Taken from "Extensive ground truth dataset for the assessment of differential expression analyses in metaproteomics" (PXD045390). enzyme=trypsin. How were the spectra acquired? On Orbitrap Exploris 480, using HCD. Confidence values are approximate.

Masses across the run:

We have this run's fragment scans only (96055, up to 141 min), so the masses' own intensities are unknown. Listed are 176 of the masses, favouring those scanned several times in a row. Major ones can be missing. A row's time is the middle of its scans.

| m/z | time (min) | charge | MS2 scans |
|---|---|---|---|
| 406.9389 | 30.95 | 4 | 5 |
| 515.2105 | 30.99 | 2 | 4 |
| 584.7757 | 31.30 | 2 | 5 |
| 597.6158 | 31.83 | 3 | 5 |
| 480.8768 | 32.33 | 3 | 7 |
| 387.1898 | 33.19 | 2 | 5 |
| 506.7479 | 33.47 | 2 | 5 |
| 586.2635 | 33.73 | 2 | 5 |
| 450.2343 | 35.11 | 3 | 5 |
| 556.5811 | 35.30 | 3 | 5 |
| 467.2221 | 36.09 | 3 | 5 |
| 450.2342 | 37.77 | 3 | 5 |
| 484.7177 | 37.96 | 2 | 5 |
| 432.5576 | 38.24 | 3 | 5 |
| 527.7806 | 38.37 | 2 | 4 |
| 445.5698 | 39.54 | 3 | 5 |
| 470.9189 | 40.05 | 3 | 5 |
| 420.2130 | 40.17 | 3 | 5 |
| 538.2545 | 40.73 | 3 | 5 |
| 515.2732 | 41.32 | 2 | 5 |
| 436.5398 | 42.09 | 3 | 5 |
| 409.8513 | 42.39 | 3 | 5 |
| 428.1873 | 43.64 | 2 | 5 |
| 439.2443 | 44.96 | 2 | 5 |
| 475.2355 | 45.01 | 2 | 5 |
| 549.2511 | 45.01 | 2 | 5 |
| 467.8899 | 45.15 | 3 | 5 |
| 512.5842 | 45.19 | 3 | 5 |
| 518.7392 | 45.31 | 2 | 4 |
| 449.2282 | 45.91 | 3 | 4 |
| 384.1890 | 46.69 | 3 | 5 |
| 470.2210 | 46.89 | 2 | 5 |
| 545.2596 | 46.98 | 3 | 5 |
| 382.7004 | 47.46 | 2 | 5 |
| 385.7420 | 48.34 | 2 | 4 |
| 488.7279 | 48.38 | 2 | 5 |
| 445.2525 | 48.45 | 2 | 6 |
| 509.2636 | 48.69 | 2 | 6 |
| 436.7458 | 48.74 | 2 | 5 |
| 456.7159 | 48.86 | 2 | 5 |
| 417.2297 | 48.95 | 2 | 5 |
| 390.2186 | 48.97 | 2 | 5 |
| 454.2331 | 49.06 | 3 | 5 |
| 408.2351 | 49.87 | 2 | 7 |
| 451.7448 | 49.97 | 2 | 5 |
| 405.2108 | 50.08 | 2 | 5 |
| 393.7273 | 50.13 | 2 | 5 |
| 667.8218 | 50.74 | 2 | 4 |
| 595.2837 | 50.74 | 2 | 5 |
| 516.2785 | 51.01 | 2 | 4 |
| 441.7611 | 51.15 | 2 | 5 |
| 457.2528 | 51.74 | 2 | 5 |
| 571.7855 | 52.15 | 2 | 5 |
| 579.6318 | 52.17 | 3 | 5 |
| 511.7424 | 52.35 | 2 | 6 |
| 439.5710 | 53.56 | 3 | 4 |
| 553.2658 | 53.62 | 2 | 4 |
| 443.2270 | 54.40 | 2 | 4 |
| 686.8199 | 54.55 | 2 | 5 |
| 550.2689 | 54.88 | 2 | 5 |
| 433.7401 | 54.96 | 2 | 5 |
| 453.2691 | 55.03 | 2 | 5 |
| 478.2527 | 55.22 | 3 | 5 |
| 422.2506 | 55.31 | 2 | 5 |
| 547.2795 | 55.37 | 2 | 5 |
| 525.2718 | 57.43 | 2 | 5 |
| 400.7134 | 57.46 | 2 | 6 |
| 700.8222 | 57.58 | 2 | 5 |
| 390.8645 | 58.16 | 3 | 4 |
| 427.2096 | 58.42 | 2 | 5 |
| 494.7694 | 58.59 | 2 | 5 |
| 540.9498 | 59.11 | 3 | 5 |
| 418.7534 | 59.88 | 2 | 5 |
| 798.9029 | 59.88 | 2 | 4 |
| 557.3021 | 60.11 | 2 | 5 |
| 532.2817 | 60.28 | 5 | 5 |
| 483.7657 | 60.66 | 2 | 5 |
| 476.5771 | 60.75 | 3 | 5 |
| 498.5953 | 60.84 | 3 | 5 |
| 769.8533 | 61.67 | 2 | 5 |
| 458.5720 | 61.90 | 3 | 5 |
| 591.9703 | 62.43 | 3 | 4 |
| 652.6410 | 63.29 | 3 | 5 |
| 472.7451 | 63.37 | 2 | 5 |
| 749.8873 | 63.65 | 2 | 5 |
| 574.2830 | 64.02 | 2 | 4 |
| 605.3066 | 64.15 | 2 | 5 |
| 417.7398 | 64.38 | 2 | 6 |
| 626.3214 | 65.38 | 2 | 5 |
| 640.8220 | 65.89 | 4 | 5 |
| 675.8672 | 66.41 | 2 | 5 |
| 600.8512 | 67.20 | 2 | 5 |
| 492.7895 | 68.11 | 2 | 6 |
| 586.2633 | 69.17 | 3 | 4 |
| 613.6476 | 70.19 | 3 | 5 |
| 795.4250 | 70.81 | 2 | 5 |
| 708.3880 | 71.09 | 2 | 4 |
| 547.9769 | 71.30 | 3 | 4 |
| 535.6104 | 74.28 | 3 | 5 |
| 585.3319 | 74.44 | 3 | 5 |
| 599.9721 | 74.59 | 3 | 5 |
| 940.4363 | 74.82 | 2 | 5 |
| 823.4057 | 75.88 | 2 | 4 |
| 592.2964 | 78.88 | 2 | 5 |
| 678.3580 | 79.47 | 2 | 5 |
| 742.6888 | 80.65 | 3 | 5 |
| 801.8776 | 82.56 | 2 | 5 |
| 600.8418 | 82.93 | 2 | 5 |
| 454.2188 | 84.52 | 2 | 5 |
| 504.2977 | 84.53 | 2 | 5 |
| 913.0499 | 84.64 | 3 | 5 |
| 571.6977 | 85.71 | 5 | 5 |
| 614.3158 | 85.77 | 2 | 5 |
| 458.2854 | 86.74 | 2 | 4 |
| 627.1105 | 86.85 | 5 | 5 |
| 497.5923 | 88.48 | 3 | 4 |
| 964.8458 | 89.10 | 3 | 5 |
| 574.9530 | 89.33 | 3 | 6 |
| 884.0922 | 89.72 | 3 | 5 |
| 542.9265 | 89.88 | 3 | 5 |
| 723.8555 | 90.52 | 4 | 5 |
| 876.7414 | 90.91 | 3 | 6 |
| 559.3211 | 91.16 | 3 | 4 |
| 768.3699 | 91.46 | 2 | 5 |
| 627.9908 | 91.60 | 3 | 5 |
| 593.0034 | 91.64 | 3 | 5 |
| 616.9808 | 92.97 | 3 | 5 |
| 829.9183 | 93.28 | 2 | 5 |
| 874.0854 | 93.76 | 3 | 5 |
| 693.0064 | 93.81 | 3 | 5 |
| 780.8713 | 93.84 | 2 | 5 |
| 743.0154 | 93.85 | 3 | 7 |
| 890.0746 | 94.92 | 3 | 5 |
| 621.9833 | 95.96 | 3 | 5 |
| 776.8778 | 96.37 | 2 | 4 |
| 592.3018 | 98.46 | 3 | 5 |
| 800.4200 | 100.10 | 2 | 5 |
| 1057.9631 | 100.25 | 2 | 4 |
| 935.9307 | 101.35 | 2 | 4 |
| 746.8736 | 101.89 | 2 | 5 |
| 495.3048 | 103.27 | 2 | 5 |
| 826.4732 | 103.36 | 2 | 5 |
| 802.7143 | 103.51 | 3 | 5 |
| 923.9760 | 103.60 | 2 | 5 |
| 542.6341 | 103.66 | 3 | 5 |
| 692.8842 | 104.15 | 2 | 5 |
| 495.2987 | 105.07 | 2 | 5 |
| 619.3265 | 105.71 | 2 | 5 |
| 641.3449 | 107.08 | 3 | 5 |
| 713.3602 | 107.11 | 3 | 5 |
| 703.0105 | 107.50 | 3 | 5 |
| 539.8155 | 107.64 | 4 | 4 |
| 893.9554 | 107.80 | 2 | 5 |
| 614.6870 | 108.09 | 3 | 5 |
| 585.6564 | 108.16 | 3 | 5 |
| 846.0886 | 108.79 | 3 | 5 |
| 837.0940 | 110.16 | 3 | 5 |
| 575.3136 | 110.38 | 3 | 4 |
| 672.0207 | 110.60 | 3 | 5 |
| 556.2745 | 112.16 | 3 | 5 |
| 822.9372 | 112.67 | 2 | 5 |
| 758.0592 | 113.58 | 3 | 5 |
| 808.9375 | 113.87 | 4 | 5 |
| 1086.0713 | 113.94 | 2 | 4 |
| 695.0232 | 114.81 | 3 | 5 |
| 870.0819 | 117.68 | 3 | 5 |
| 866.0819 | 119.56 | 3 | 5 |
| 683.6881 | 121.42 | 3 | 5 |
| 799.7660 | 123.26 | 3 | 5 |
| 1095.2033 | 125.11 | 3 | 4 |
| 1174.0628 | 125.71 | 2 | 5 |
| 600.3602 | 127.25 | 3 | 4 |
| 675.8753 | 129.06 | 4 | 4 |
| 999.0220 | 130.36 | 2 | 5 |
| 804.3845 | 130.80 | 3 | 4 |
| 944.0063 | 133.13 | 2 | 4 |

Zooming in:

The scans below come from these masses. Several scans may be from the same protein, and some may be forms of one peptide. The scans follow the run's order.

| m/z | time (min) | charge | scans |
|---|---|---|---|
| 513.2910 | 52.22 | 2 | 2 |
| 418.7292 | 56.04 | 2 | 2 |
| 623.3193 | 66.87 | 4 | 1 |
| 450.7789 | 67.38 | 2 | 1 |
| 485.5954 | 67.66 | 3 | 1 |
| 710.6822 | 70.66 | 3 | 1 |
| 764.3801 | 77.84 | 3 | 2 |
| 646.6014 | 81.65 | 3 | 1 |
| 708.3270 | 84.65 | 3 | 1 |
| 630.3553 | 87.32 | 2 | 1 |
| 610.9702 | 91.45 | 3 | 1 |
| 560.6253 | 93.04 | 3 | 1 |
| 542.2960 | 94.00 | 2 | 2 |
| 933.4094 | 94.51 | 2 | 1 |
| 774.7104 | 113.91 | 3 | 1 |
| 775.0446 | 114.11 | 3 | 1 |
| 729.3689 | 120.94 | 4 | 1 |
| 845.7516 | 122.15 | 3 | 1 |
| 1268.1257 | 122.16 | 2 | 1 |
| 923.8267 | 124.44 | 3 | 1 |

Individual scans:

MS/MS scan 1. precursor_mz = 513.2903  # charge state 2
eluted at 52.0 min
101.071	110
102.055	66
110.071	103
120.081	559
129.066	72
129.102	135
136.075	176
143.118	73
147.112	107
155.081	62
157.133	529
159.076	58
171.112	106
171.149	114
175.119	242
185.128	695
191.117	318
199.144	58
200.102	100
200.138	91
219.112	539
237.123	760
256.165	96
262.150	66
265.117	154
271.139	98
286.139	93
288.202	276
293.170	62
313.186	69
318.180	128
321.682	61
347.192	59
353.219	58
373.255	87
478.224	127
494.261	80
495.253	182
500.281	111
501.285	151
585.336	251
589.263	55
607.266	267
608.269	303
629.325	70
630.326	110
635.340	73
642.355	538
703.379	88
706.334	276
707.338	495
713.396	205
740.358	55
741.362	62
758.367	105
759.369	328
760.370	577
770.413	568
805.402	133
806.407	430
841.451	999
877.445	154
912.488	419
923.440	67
Call: IAAGAGPDVVR
Posterior probability: 0.99
From: O-acetylhomoserine (Thiol)-lyase (Homocysteine synthase) (RL1679, Q1MIN6, Rhizobium johnstonii)
Fragment ions:
157.13,a2
175.12,y1
185.13,b2
200.10,AAG internal
256.17,b3
271.14,AAGA internal
293.17,y5²⁺
313.19,b4
321.68,y6²⁺
373.26,y3
585.34,y5
642.36,y6
713.40,y7
770.41,y8
841.45,y9
912.49,y10
Likely interfering peptide: FAVVESESR (2+, m/z 512.26): b2 219.11, y2 262.15, b3 318.18, y4 478.22, y5 607.27, y6 706.33, y7 805.40

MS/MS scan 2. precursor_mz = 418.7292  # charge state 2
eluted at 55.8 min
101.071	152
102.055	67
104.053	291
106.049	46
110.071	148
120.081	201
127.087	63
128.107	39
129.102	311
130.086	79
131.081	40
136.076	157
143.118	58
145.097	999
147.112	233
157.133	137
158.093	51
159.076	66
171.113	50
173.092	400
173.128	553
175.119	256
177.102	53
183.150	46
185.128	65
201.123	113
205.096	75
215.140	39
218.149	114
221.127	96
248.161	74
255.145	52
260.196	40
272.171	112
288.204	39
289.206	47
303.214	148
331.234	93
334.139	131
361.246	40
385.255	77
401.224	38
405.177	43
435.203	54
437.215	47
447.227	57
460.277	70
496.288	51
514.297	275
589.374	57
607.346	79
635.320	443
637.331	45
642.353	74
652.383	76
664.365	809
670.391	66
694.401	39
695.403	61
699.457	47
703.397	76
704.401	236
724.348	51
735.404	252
Call: TAGFELAK
Posterior probability: 0.99
From: Acetyltransferase (pRL90070, Q1M8N3, Rhizobium johnstonii)
Fragment ions:
102.06,immonium E
120.08,immonium F
129.10,y1-H2O
130.09,y1-NH3
145.10,a2
147.11,y1
173.09,b2
201.12,y2-NH3
218.15,y2
331.23,y3
334.14,GFE internal
405.18,AGFE internal
447.23,GFEL internal
460.28,y4
607.35,y5
664.37,y6
735.40,y7

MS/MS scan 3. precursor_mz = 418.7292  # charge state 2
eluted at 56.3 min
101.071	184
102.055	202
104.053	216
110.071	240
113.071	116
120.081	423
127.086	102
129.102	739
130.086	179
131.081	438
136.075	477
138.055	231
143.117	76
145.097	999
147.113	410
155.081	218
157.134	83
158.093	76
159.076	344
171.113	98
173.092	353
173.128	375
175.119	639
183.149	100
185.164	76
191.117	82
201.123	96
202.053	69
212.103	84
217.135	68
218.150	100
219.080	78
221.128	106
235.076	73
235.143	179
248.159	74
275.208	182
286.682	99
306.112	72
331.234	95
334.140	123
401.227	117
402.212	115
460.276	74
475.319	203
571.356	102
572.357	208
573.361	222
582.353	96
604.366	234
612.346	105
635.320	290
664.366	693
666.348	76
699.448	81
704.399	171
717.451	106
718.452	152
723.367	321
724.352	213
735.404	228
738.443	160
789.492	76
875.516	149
The same precursor as scan 2 and at about the same time. The peaks in common include scan 2's b2, y1, y2, y3, y4, y6 and y7.
Call: TAGFELAK
Posterior probability: 0.99
From: Acetyltransferase (pRL90070, Q1M8N3, Rhizobium johnstonii)
Fragment ions:
102.06,immonium E
120.08,immonium F
129.10,y1-H2O
130.09,y1-NH3
145.10,a2
147.11,y1
155.08,b2-H2O
173.09,b2
201.12,y2-NH3
212.10,b3-H2O
218.15,y2
331.23,y3
334.14,GFE internal
460.28,y4
664.37,y6
735.40,y7

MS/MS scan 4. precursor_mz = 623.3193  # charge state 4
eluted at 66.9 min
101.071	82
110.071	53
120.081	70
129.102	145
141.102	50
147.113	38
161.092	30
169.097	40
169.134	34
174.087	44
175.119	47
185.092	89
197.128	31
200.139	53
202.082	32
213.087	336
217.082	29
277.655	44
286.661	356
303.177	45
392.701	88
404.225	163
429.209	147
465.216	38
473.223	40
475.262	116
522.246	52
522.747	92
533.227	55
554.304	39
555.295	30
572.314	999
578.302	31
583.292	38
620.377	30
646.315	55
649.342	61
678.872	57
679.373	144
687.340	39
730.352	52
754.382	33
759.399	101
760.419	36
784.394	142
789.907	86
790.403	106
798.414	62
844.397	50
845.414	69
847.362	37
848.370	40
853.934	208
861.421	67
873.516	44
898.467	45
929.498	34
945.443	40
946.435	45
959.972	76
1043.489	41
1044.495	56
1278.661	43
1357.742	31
Call: AKNDPGFNTLAIHAGAQPDPATGAR
Posterior probability: 0.99
From: O-acetylhomoserine (Thiol)-lyase (Homocysteine synthase) (RL1679, Q1MIN6, Rhizobium johnstonii)
Fragment ions:
101.07,immonium Q
110.07,immonium H
120.08,immonium F
141.10,PA-CO internal
169.10,PA internal
175.12,y1
185.09,DP-CO internal
200.14,b2
213.09,DP internal
277.66,y6-H2O²⁺
286.66,y6²⁺
303.18,y3
392.70,y8²⁺
404.23,y4
429.21,b4
473.22,b9²⁺
475.26,y5
554.30,y6-H2O
572.31,y6
687.34,y7
730.35,b7
754.38,b15²⁺
784.39,y8
789.91,b16²⁺
790.40,b16²⁺+i
844.40,b8
845.41,b17-NH3²⁺
853.93,b17²⁺
945.44,b9
959.97,b19²⁺
Likely interfering peptide: SETGIIIGEDGR (2+, m/z 623.82): b2 217.08, y5 533.23, y6 646.32, y7 759.40, y9 929.50

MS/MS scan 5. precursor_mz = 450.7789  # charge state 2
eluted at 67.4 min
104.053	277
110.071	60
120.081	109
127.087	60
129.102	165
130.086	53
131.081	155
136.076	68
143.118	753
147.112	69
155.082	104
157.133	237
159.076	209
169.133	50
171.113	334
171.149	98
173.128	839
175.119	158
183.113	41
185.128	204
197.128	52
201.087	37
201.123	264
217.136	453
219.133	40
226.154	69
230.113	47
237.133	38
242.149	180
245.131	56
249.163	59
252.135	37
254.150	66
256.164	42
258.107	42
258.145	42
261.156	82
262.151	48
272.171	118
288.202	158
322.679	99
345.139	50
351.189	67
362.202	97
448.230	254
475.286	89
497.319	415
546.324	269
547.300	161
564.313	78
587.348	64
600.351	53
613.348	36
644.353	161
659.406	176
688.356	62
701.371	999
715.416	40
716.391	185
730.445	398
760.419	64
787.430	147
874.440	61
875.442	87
Call: GIALALTNK
Posterior probability: 0.99
From: Acetyltransferase (pRL90070, Q1M8N3, Rhizobium johnstonii)
Fragment ions:
129.10,y1-H2O
130.09,y1-NH3
143.12,a2
147.11,y1
171.11,b2
242.15,b3
256.16,ALA internal
261.16,y2
362.20,y3
475.29,y4
546.32,y5
659.41,y6
730.45,y7
Likely interfering peptide: SLGPVWSR (2+, m/z 451.25): y1 175.12, b2 201.12, b3 258.15, y2 262.15, y3 448.23, y4 547.30, y5 644.35, y6 701.37

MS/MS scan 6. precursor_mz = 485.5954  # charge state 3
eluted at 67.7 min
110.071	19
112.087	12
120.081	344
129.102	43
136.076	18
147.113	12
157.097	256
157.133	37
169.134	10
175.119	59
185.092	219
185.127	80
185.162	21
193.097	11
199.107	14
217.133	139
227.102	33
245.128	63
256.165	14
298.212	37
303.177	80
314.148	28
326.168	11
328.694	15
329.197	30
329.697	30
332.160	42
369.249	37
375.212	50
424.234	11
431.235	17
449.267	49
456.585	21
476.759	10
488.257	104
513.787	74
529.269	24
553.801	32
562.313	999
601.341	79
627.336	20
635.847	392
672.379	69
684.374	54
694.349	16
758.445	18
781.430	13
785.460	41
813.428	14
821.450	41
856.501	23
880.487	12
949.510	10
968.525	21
Call: SPFPEVIRPEQR
Posterior probability: 0.99
From: Acetyltransferase (pRL90070, Q1M8N3, Rhizobium johnstonii)
Fragment ions:
112.09,immonium R-NH3
120.08,immonium F
157.10,a2
175.12,y1
185.09,b2
199.11,PE-CO internal
217.13,PF-CO internal
227.10,PE internal
245.13,PF internal
303.18,y2
314.15,b3-H2O
326.17,PEV internal
332.16,b3
375.21,y9³⁺
424.23,y10³⁺
449.27,y7²⁺
456.59,y11³⁺
513.79,y8²⁺
529.27,y4
553.80,y9-NH3²⁺
562.31,y9²⁺
627.34,y10-NH3²⁺
635.85,y10²⁺
684.37,y11²⁺
781.43,y6-NH3

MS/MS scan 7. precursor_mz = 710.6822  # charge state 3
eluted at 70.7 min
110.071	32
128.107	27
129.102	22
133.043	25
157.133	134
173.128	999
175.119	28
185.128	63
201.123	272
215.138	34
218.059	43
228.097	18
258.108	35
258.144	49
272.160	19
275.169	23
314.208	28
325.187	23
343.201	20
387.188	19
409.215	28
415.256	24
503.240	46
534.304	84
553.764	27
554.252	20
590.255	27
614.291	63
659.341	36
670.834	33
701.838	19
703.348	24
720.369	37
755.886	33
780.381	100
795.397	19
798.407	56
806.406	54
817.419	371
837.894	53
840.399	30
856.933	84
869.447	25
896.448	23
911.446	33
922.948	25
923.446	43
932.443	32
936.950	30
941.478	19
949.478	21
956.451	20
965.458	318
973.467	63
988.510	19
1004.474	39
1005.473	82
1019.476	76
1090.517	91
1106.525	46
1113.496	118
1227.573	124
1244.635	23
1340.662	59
Call: SIGC[Carbamidomethyl]TTAVIHASDPGEPVYR
Posterior probability: 0.99
From: Acetyltransferase (pRL90070, Q1M8N3, Rhizobium johnstonii)
Fragment ions:
110.07,immonium H
133.04,immonium C(cam)
173.13,a2
175.12,y1
201.12,b2
218.06,GC[Carbamidomethyl] internal
258.14,b3
272.16,TAV internal
409.22,y7²⁺
534.30,y4
614.29,y11²⁺
670.83,y12²⁺
703.35,y6-NH3
720.37,y6
755.89,y14²⁺
806.41,y15²⁺
817.42,y7
856.93,y16²⁺
932.44,y8
936.95,y17²⁺
956.45,y18-H2O²⁺
965.46,y18²⁺
1019.48,y9
1090.52,y10
1227.57,y11
1340.66,y12

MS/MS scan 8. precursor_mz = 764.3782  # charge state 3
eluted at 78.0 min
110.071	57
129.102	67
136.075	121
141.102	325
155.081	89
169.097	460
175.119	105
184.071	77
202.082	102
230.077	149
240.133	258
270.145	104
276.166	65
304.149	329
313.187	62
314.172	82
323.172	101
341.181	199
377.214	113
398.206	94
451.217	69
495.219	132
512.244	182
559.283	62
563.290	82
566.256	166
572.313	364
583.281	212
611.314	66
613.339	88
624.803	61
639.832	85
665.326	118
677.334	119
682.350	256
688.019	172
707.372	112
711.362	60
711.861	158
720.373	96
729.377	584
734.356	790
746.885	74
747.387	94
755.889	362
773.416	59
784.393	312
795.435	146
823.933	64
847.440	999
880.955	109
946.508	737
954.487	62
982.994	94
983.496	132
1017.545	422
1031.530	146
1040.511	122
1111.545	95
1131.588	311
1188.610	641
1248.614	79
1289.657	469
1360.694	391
Against scan 4, this peptide measures about 199.14 Da lighter. Shared peaks include scan 4's y1, y6 and y8. Shifted by that mass: that scan's b4 to 230.08 (b2 here).
Call: NDPGFNTLAIHAGAQPDPATGAR
Posterior probability: 0.99
From: O-acetylhomoserine (Thiol)-lyase (Homocysteine synthase) (RL1679, Q1MIN6, Rhizobium johnstonii)
Fragment ions:
110.07,immonium H
175.12,y1
202.08,a2
230.08,b2
512.24,y11-NH3²⁺
572.31,y6
624.80,y13²⁺
688.02,y21³⁺
773.42,y16²⁺
784.39,y8
823.93,y17²⁺
880.96,y18²⁺
954.49,y19²⁺
982.99,y20²⁺
983.50,y10
1031.53,y21²⁺
1040.51,y11
1111.55,y12
1248.61,y13

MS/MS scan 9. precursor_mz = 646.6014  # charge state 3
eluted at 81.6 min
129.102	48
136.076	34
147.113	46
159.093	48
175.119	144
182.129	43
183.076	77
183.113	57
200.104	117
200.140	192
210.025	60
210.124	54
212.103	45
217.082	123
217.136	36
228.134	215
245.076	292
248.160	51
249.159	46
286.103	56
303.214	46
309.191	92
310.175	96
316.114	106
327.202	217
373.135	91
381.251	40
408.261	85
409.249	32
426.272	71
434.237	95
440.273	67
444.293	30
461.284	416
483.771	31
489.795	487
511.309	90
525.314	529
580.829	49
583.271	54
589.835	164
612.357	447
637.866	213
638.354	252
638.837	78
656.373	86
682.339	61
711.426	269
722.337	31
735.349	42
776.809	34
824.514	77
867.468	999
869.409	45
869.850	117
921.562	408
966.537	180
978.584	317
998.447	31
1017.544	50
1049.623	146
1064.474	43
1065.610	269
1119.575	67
Call: no reliable match
Some peaks fit a peptide that may have been co-isolated: QVVVPNPDIVGR (2+, m/z 646.87): y1 175.12, b2 228.13, b3 327.20, b4 426.27, y4 444.29, y6 656.37, y8 867.47, y9 966.54, y10 1065.61

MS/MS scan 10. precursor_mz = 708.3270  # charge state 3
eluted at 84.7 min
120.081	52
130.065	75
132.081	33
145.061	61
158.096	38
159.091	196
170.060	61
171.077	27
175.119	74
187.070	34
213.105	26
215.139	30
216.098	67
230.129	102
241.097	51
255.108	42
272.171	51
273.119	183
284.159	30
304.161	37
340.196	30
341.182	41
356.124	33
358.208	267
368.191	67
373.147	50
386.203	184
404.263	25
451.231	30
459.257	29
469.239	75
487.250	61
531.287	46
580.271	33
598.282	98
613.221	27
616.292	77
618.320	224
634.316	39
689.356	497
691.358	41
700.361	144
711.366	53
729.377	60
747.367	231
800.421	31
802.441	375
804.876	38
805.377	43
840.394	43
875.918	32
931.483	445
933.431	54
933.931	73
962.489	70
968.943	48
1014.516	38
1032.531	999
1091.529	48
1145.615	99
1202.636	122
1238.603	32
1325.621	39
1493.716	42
Call: WADAADPASFESQIDDKTR
Posterior probability: 0.99
From: O-acetylhomoserine (Thiol)-lyase (Homocysteine synthase) (RL1679, Q1MIN6, Rhizobium johnstonii)
Fragment ions:
120.08,immonium F
159.09,immonium W
175.12,y1
230.13,a2
373.15,b3
404.26,y3
634.32,y5
729.38,y6-H2O
747.37,y13²⁺
804.88,y14²⁺
805.38,y14²⁺+i
840.39,y15²⁺
875.92,y16²⁺
933.43,y17²⁺
933.93,y17²⁺+i
962.49,y8
968.94,y18²⁺
1091.53,y9
1238.60,y10
1325.62,y11
1493.72,y13

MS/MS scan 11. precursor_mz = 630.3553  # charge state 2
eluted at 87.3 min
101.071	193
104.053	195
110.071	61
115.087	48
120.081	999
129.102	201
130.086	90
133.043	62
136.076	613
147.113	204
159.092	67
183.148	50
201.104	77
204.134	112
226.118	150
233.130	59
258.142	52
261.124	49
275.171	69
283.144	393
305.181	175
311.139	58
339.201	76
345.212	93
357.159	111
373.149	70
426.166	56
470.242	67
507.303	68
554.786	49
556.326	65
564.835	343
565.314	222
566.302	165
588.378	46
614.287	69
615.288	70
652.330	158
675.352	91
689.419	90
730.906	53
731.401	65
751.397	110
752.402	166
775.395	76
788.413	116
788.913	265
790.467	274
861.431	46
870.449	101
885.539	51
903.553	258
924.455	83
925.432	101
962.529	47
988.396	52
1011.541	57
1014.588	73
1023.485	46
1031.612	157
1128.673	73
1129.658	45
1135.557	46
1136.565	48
Call: MPQLTTSLLQK
Posterior probability: 0.99
From: Conserved hypothetical exported protein (pRL100396, Q1M7B0, Rhizobium johnstonii)
Fragment ions:
101.07,immonium Q
104.05,immonium M
129.10,y1-H2O
130.09,y1-NH3
147.11,y1
201.10,a2
258.14,y2-NH3
275.17,y2
339.20,PQL internal
345.21,y6²⁺
357.16,b3
470.24,b4
507.30,y9-H2O²⁺
556.33,y10-NH3²⁺
564.84,y10²⁺
588.38,y5
689.42,y6
790.47,y7
885.54,y8-H2O
903.55,y8
1014.59,y9-NH3
1031.61,y9
1128.67,y10
Likely interfering peptide: FYDLNRDPIVSPYTGK (3+, m/z 628.99): y2 204.13, y3 305.18, b2 311.14, b3 426.17, y6 652.33, y7 751.40

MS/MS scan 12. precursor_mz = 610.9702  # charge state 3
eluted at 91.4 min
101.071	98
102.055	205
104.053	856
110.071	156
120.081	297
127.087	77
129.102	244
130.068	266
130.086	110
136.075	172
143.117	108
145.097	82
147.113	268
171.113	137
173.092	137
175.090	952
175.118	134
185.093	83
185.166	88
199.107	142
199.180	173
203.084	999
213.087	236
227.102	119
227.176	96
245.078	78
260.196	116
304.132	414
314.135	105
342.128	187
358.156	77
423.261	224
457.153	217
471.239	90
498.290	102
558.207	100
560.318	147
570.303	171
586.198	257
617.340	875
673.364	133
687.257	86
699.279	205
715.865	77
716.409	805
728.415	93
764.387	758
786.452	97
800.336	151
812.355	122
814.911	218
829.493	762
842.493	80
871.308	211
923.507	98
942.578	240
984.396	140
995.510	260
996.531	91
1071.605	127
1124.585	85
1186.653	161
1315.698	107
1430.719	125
Call: MATPDEDEILVGHYLK
Posterior probability: 0.99
From: Acetyltransferase (pRL90070, Q1M8N3, Rhizobium johnstonii)
Fragment ions:
102.06,immonium E
104.05,immonium M
110.07,immonium H
129.10,y1-H2O
130.09,y1-NH3
136.08,immonium Y
145.10,AT-CO internal
147.11,y1
171.11,TP-CO internal
173.09,AT internal
175.09,a2
185.09,PD-CO internal
199.11,TP internal
199.18,IL-CO internal
203.08,b2
213.09,PD internal
227.18,IL internal
245.08,DE internal
260.20,y2
304.13,b3
314.14,TPD internal
342.13,PDE internal
423.26,y3
457.15,PDED internal
560.32,y4
586.20,PDEDE internal
617.34,y5
699.28,PDEDEI internal
715.87,y12²⁺
716.41,y6
764.39,y13²⁺
814.91,y14²⁺
829.49,y7
871.31,b8-H2O
942.58,y8
984.40,b9-H2O
1186.65,y10
1315.70,y11
1430.72,y12

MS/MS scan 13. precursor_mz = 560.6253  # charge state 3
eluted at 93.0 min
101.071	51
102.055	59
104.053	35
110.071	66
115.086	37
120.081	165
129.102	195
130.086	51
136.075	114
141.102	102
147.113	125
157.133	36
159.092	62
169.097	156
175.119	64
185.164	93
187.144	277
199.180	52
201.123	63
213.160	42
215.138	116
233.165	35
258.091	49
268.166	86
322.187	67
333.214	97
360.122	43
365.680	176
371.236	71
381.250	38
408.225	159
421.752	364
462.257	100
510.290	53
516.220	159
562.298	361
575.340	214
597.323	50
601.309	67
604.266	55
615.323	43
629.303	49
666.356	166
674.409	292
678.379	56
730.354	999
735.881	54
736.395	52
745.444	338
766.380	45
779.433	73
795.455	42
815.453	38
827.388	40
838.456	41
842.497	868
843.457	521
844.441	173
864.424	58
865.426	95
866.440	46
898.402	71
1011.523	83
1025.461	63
Call: no confident match

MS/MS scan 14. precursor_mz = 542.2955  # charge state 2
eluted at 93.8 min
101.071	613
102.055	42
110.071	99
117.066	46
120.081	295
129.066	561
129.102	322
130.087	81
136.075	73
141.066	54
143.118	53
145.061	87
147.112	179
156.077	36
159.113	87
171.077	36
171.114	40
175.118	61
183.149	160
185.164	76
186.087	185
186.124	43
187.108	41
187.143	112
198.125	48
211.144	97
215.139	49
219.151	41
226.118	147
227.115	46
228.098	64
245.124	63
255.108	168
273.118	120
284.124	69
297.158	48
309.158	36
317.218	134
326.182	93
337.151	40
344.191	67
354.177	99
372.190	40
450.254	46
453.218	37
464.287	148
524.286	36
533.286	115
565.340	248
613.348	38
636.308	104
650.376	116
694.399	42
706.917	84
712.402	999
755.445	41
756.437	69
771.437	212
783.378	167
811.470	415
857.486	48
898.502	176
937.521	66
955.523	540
Call: GAGSVFTFGLK
Posterior probability: 0.99
From: O-acetylhomoserine (Thiol)-lyase (Homocysteine synthase) (RL1679, Q1MIN6, Rhizobium johnstonii)
Fragment ions:
101.07,a2
117.07,GS-CO internal
120.08,immonium F
129.07,b2
129.10,y1-H2O
130.09,y1-NH3
143.12,GL-CO internal
145.06,GS internal
147.11,y1
159.11,SV-CO internal
171.11,GL internal
186.09,b3
187.11,SV internal
245.12,a4
255.11,b4-H2O
273.12,b4
317.22,y3
344.19,a5
354.18,b5-H2O
372.19,b5
464.29,y4
533.29,precursor-H2O²⁺
712.40,y6
811.47,y7
898.50,y8
937.52,y9-H2O
955.52,y9

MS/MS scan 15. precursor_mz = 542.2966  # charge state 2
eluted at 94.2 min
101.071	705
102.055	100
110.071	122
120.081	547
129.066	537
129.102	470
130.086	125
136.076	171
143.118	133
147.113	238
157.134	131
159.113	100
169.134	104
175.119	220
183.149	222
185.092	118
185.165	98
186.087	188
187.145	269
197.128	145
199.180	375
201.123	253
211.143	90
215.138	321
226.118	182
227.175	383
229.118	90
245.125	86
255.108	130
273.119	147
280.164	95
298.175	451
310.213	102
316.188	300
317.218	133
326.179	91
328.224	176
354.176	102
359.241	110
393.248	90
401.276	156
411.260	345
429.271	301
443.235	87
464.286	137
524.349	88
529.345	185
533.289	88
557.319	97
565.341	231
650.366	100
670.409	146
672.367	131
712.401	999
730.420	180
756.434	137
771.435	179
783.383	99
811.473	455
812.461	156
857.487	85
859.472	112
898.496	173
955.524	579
Same precursor as scan 14 and at about the same time. Recurring here: that scan's b4, y1, y3, y4, y6, y7, y8 and y9.
Call: GAGSVFTFGLK
Posterior probability: 0.99
From: O-acetylhomoserine (Thiol)-lyase (Homocysteine synthase) (RL1679, Q1MIN6, Rhizobium johnstonii)
Fragment ions:
101.07,a2
120.08,immonium F
129.07,b2
129.10,y1-H2O
130.09,y1-NH3
147.11,y1
186.09,b3
245.13,a4
255.11,b4-H2O
273.12,b4
317.22,y3
354.18,b5-H2O
464.29,y4
533.29,precursor-H2O²⁺
712.40,y6
811.47,y7
898.50,y8
955.52,y9

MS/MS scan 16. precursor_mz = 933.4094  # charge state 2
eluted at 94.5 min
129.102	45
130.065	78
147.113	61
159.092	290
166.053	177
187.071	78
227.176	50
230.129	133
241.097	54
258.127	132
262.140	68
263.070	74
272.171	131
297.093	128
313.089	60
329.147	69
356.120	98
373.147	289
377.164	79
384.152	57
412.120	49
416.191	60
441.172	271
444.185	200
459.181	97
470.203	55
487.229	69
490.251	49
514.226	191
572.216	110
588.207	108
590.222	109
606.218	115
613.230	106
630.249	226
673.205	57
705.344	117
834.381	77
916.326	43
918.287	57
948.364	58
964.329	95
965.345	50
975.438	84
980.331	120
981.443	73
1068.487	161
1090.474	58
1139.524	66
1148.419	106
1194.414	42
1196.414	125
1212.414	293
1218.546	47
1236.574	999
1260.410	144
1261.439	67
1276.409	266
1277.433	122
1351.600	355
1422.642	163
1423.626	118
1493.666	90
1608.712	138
Against scan 10, this peptide measures about 257.15 Da lighter. Recurring here: that scan's b3. Shifted by that mass: scan 10's y3 to 147.11 (y1 here), y5 to 377.16 (y3 here), y8 to 705.34 (y6 here), y9 to 834.38 (y7 here), y10 to 981.44 (y8 here).
Call: WADAADPASFESQIDDK
Posterior probability: 0.99
From: O-acetylhomoserine (Thiol)-lyase (Homocysteine synthase) (RL1679, Q1MIN6, Rhizobium johnstonii)
Fragment ions:
129.10,y1-H2O
147.11,y1
159.09,immonium W
187.07,AD internal
230.13,a2
258.13,b2
262.14,y2
329.15,ADAA internal
373.15,b3
377.16,y3
416.19,a4
444.19,b4
490.25,y4
630.25,b6
705.34,y6
834.38,y7
981.44,y8
1068.49,y9
1139.52,y10
1218.55,y11-H2O
1236.57,y11
1351.60,y12
1422.64,y13
1493.67,y14
1608.71,y15

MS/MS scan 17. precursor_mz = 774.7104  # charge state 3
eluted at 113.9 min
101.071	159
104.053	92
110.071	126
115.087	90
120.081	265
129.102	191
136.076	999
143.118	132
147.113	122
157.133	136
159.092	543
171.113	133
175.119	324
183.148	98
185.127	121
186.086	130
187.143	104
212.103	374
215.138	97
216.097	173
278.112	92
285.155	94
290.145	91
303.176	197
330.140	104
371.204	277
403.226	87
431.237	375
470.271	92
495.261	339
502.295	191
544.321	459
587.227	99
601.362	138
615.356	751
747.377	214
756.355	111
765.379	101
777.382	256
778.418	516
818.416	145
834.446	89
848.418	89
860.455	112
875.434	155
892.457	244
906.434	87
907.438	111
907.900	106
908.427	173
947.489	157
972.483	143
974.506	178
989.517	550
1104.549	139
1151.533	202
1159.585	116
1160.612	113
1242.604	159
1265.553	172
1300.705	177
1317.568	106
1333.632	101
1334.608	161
Call: IAWVNYAGLDDDPNYALQQR
Posterior probability: 0.99
From: O-acetylhomoserine (Thiol)-lyase (Homocysteine synthase) (RL1679, Q1MIN6, Rhizobium johnstonii)
Fragment ions:
101.07,immonium Q
136.08,immonium Y
143.12,GL-CO internal
157.13,a2
159.09,immonium W
171.11,GL internal
175.12,y1
185.13,b2
212.10,PN internal
278.11,NY internal
303.18,y2
371.20,b3
431.24,y3
470.27,b4
495.26,y8²⁺
544.32,y4
615.36,y5
747.38,b6
778.42,y6
818.42,b7
875.43,b8
892.46,y7
972.48,y8-NH3
989.52,y8
1104.55,y9
1317.57,y11-NH3
1333.63,b12
1334.61,y11

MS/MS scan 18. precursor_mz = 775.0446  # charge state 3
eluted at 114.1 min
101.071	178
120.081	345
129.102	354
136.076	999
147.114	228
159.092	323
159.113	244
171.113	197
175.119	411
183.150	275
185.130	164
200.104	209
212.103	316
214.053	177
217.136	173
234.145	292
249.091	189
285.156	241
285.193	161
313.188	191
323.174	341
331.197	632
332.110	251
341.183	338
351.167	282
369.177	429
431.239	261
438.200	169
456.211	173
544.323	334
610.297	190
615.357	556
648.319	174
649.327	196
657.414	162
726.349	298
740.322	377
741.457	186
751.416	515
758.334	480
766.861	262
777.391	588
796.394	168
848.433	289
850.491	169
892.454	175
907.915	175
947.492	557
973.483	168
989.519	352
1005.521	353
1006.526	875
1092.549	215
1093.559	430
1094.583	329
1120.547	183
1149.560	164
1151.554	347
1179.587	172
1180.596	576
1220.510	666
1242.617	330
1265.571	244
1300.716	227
Call: IAWVNYAGLDDDPNYALQQR picked at isotope +1
Posterior probability: 0.90
From: O-acetylhomoserine (Thiol)-lyase (Homocysteine synthase) (RL1679, Q1MIN6, Rhizobium johnstonii)
Fragment ions:
101.07,immonium Q
136.08,immonium Y
159.09,immonium W
175.12,y1
185.13,b2
431.24,y3
544.32,y4
610.30,y10²⁺
615.36,y5
892.45,y7
989.52,y8

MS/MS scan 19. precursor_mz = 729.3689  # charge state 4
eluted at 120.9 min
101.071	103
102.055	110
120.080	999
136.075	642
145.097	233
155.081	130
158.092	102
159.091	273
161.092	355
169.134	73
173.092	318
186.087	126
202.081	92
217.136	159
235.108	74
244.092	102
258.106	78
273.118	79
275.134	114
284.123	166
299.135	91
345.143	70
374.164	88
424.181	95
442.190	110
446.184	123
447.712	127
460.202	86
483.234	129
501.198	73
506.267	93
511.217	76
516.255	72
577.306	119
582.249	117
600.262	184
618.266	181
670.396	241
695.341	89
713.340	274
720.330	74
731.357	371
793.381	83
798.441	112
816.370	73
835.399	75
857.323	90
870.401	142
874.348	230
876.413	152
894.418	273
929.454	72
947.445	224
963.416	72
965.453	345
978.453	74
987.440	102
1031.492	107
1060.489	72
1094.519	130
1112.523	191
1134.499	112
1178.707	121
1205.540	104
Call: no confident match

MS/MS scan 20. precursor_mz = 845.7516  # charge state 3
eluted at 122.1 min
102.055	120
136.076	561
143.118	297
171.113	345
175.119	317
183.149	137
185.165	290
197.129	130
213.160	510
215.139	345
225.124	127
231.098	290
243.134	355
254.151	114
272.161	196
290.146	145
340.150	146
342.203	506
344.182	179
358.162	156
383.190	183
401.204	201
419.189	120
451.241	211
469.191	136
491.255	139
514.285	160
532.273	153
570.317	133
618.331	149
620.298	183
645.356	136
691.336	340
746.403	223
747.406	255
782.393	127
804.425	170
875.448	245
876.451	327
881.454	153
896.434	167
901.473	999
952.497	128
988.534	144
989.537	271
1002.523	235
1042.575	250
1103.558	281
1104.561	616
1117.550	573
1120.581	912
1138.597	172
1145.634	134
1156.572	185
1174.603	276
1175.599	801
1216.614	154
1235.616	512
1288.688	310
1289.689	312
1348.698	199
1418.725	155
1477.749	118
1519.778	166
Call: EIEDLGGTVLEYVDTPIAETSQR
Posterior probability: 0.98
From: Conserved hypothetical exported protein (pRL100396, Q1M7B0, Rhizobium johnstonii)
Fragment ions:
102.06,a1
136.08,immonium Y
175.12,y1
215.14,a2
225.12,b2-H2O
243.13,b2
340.15,IED-H2O internal
342.20,VLE internal
344.18,a3
358.16,IED internal
451.24,y8²⁺
469.19,b4-H2O
491.26,y4
620.30,y5
691.34,y6
804.43,y7
896.43,b9-H2O
901.47,y8
1002.52,y9
1117.55,y10
1156.57,b11
1216.61,y11
1418.73,b13
Likely interfering peptide: AVTELADLETLLEDR (2+, m/z 844.44): b2 171.11, b3 272.16, y2 290.15, b4 401.20, y3 419.19, b5 514.29, y4 532.27, y5 645.36, y6 746.40, y7 875.45, y8 988.53, y9 1103.56, y10 1174.60

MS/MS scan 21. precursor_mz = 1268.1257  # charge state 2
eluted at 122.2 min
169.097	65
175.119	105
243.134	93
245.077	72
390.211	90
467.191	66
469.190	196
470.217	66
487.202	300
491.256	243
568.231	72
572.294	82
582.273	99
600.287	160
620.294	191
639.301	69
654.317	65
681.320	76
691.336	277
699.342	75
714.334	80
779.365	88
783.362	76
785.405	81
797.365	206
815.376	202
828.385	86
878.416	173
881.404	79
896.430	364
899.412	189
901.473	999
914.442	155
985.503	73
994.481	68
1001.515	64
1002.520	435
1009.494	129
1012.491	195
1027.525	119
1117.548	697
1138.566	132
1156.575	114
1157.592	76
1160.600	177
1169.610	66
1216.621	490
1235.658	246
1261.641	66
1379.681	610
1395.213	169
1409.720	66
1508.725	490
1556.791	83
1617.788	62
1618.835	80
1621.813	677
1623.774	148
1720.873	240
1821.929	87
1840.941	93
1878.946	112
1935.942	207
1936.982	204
Same neutral mass as scan 20, in a different charge state and at about the same time. Recurring here: that scan's y1, y4, y5, y6, y8, y9, y10 and y11.
Call: EIEDLGGTVLEYVDTPIAETSQR
Posterior probability: 0.99
From: Conserved hypothetical exported protein (pRL100396, Q1M7B0, Rhizobium johnstonii)
Fragment ions:
175.12,y1
243.13,b2
245.08,ED internal
390.21,y3
469.19,b4-H2O
487.20,b4
491.26,y4
572.29,a5
582.27,b5-H2O
600.29,b5
620.29,y5
639.30,b6-H2O
691.34,y6
714.33,b7
797.37,b8-H2O
815.38,b8
896.43,b9-H2O
901.47,y8
914.44,b9
985.50,y9-NH3
1002.52,y9
1027.53,b10
1117.55,y10
1138.57,b11-H2O
1156.58,b11
1216.62,y11
1379.68,y12
1508.73,y13
1621.81,y14
1720.87,y15
1821.93,y16
1878.95,y17
1935.94,y18

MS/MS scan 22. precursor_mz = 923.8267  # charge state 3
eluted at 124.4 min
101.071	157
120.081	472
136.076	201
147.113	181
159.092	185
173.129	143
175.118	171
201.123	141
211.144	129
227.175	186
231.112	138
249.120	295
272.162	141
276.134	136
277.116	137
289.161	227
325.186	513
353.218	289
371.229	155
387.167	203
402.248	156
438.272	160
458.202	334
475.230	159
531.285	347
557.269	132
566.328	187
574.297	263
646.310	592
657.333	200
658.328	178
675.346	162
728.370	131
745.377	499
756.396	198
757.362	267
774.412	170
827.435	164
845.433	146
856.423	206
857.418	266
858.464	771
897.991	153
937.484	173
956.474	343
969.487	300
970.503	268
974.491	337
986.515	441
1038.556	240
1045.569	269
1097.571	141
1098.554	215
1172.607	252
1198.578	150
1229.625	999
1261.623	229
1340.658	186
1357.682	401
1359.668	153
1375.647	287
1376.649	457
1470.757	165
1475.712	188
Call: QFQAVTVAEPLNLQGWQLVDELNR picked at isotope +1
Posterior probability: 0.90
From: Conserved hypothetical exported protein (pRL100396, Q1M7B0, Rhizobium johnstonii)
Fragment ions:
101.07,a1
120.08,immonium F
159.09,immonium W
173.13,VT-CO internal
175.12,y1
201.12,VT internal
211.14,PL internal
272.16,AVT internal
276.13,b2
289.16,y2
325.19,PLN internal
371.23,AVTV internal
387.17,b3-NH3
402.25,y3
438.27,PLNL internal
458.20,b4-NH3
475.23,b4
531.29,y4
557.27,b5-NH3
566.33,PLNLQ internal
574.30,b5
646.31,y5
657.33,b6-H2O
675.35,b6
745.38,y6
756.40,b7-H2O
774.41,b7
827.44,b8-H2O
858.46,y7
956.47,b9-H2O
969.49,y8-NH3
974.49,b9
986.52,y8
1038.56,y18-H2O²⁺
1172.61,y9
1229.63,y10
1340.66,y11-NH3
1357.68,y11
1470.76,y12

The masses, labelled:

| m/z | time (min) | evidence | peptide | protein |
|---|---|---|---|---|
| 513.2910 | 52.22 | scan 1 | IAAGAGPDVVR | O-acetylhomoserine (Thiol)-lyase (Homocysteine synthase) (Q1MIN6) |
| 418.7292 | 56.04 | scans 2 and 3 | TAGFELAK | Acetyltransferase (Q1M8N3) |
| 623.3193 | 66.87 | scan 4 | AKNDPGFNTLAIHAGAQPDPATGAR | O-acetylhomoserine (Thiol)-lyase (Homocysteine synthase) (Q1MIN6) |
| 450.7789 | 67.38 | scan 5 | GIALALTNK | Acetyltransferase (Q1M8N3) |
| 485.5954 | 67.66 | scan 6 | SPFPEVIRPEQR | Acetyltransferase (Q1M8N3) |
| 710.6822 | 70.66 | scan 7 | SIGC[Carbamidomethyl]TTAVIHASDPGEPVYR | Acetyltransferase (Q1M8N3) |
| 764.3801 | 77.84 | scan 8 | NDPGFNTLAIHAGAQPDPATGAR | O-acetylhomoserine (Thiol)-lyase (Homocysteine synthase) (Q1MIN6) |
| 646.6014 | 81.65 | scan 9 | unlabelled | - |
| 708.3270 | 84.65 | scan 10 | WADAADPASFESQIDDKTR | O-acetylhomoserine (Thiol)-lyase (Homocysteine synthase) (Q1MIN6) |
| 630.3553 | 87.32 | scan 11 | MPQLTTSLLQK | Conserved hypothetical exported protein (Q1M7B0) |
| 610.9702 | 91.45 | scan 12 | MATPDEDEILVGHYLK | Acetyltransferase (Q1M8N3) |
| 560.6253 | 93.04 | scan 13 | unlabelled | - |
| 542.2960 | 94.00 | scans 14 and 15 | GAGSVFTFGLK | O-acetylhomoserine (Thiol)-lyase (Homocysteine synthase) (Q1MIN6) |
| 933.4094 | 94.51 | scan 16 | WADAADPASFESQIDDK | O-acetylhomoserine (Thiol)-lyase (Homocysteine synthase) (Q1MIN6) |
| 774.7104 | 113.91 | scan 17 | IAWVNYAGLDDDPNYALQQR | O-acetylhomoserine (Thiol)-lyase (Homocysteine synthase) (Q1MIN6) |
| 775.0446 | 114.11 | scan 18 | IAWVNYAGLDDDPNYALQQR picked at isotope +1 | O-acetylhomoserine (Thiol)-lyase (Homocysteine synthase) (Q1MIN6) |
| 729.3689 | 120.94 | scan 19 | unlabelled | - |
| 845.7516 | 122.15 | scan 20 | EIEDLGGTVLEYVDTPIAETSQR | Conserved hypothetical exported protein (Q1M7B0) |
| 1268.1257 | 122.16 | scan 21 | EIEDLGGTVLEYVDTPIAETSQR | Conserved hypothetical exported protein (Q1M7B0) |
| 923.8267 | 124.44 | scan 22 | QFQAVTVAEPLNLQGWQLVDELNR picked at isotope +1 | Conserved hypothetical exported protein (Q1M7B0) |

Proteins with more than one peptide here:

- Scans 1, 4, 8, 10, 14, 15, 16, 17 and 18: 7 peptides of O-acetylhomoserine (Thiol)-lyase (Homocysteine synthase) (RL1679, Q1MIN6, Rhizobium johnstonii). These scans cover residues 2-26, 132-150, 315-334, 339-349 and 395-405 of its 427 residues.
- Scans 2, 3, 5, 6, 7 and 12: 5 peptides of Acetyltransferase (pRL90070, Q1M8N3, Rhizobium johnstonii). These scans cover residues 6-21, 76-87, 105-113 and 120-147 of its 156 residues.
- Scans 11, 20, 21 and 22: 3 peptides of Conserved hypothetical exported protein (pRL100396, Q1M7B0, Rhizobium johnstonii). These scans cover residues 207-240 and 294-317 of its 365 residues.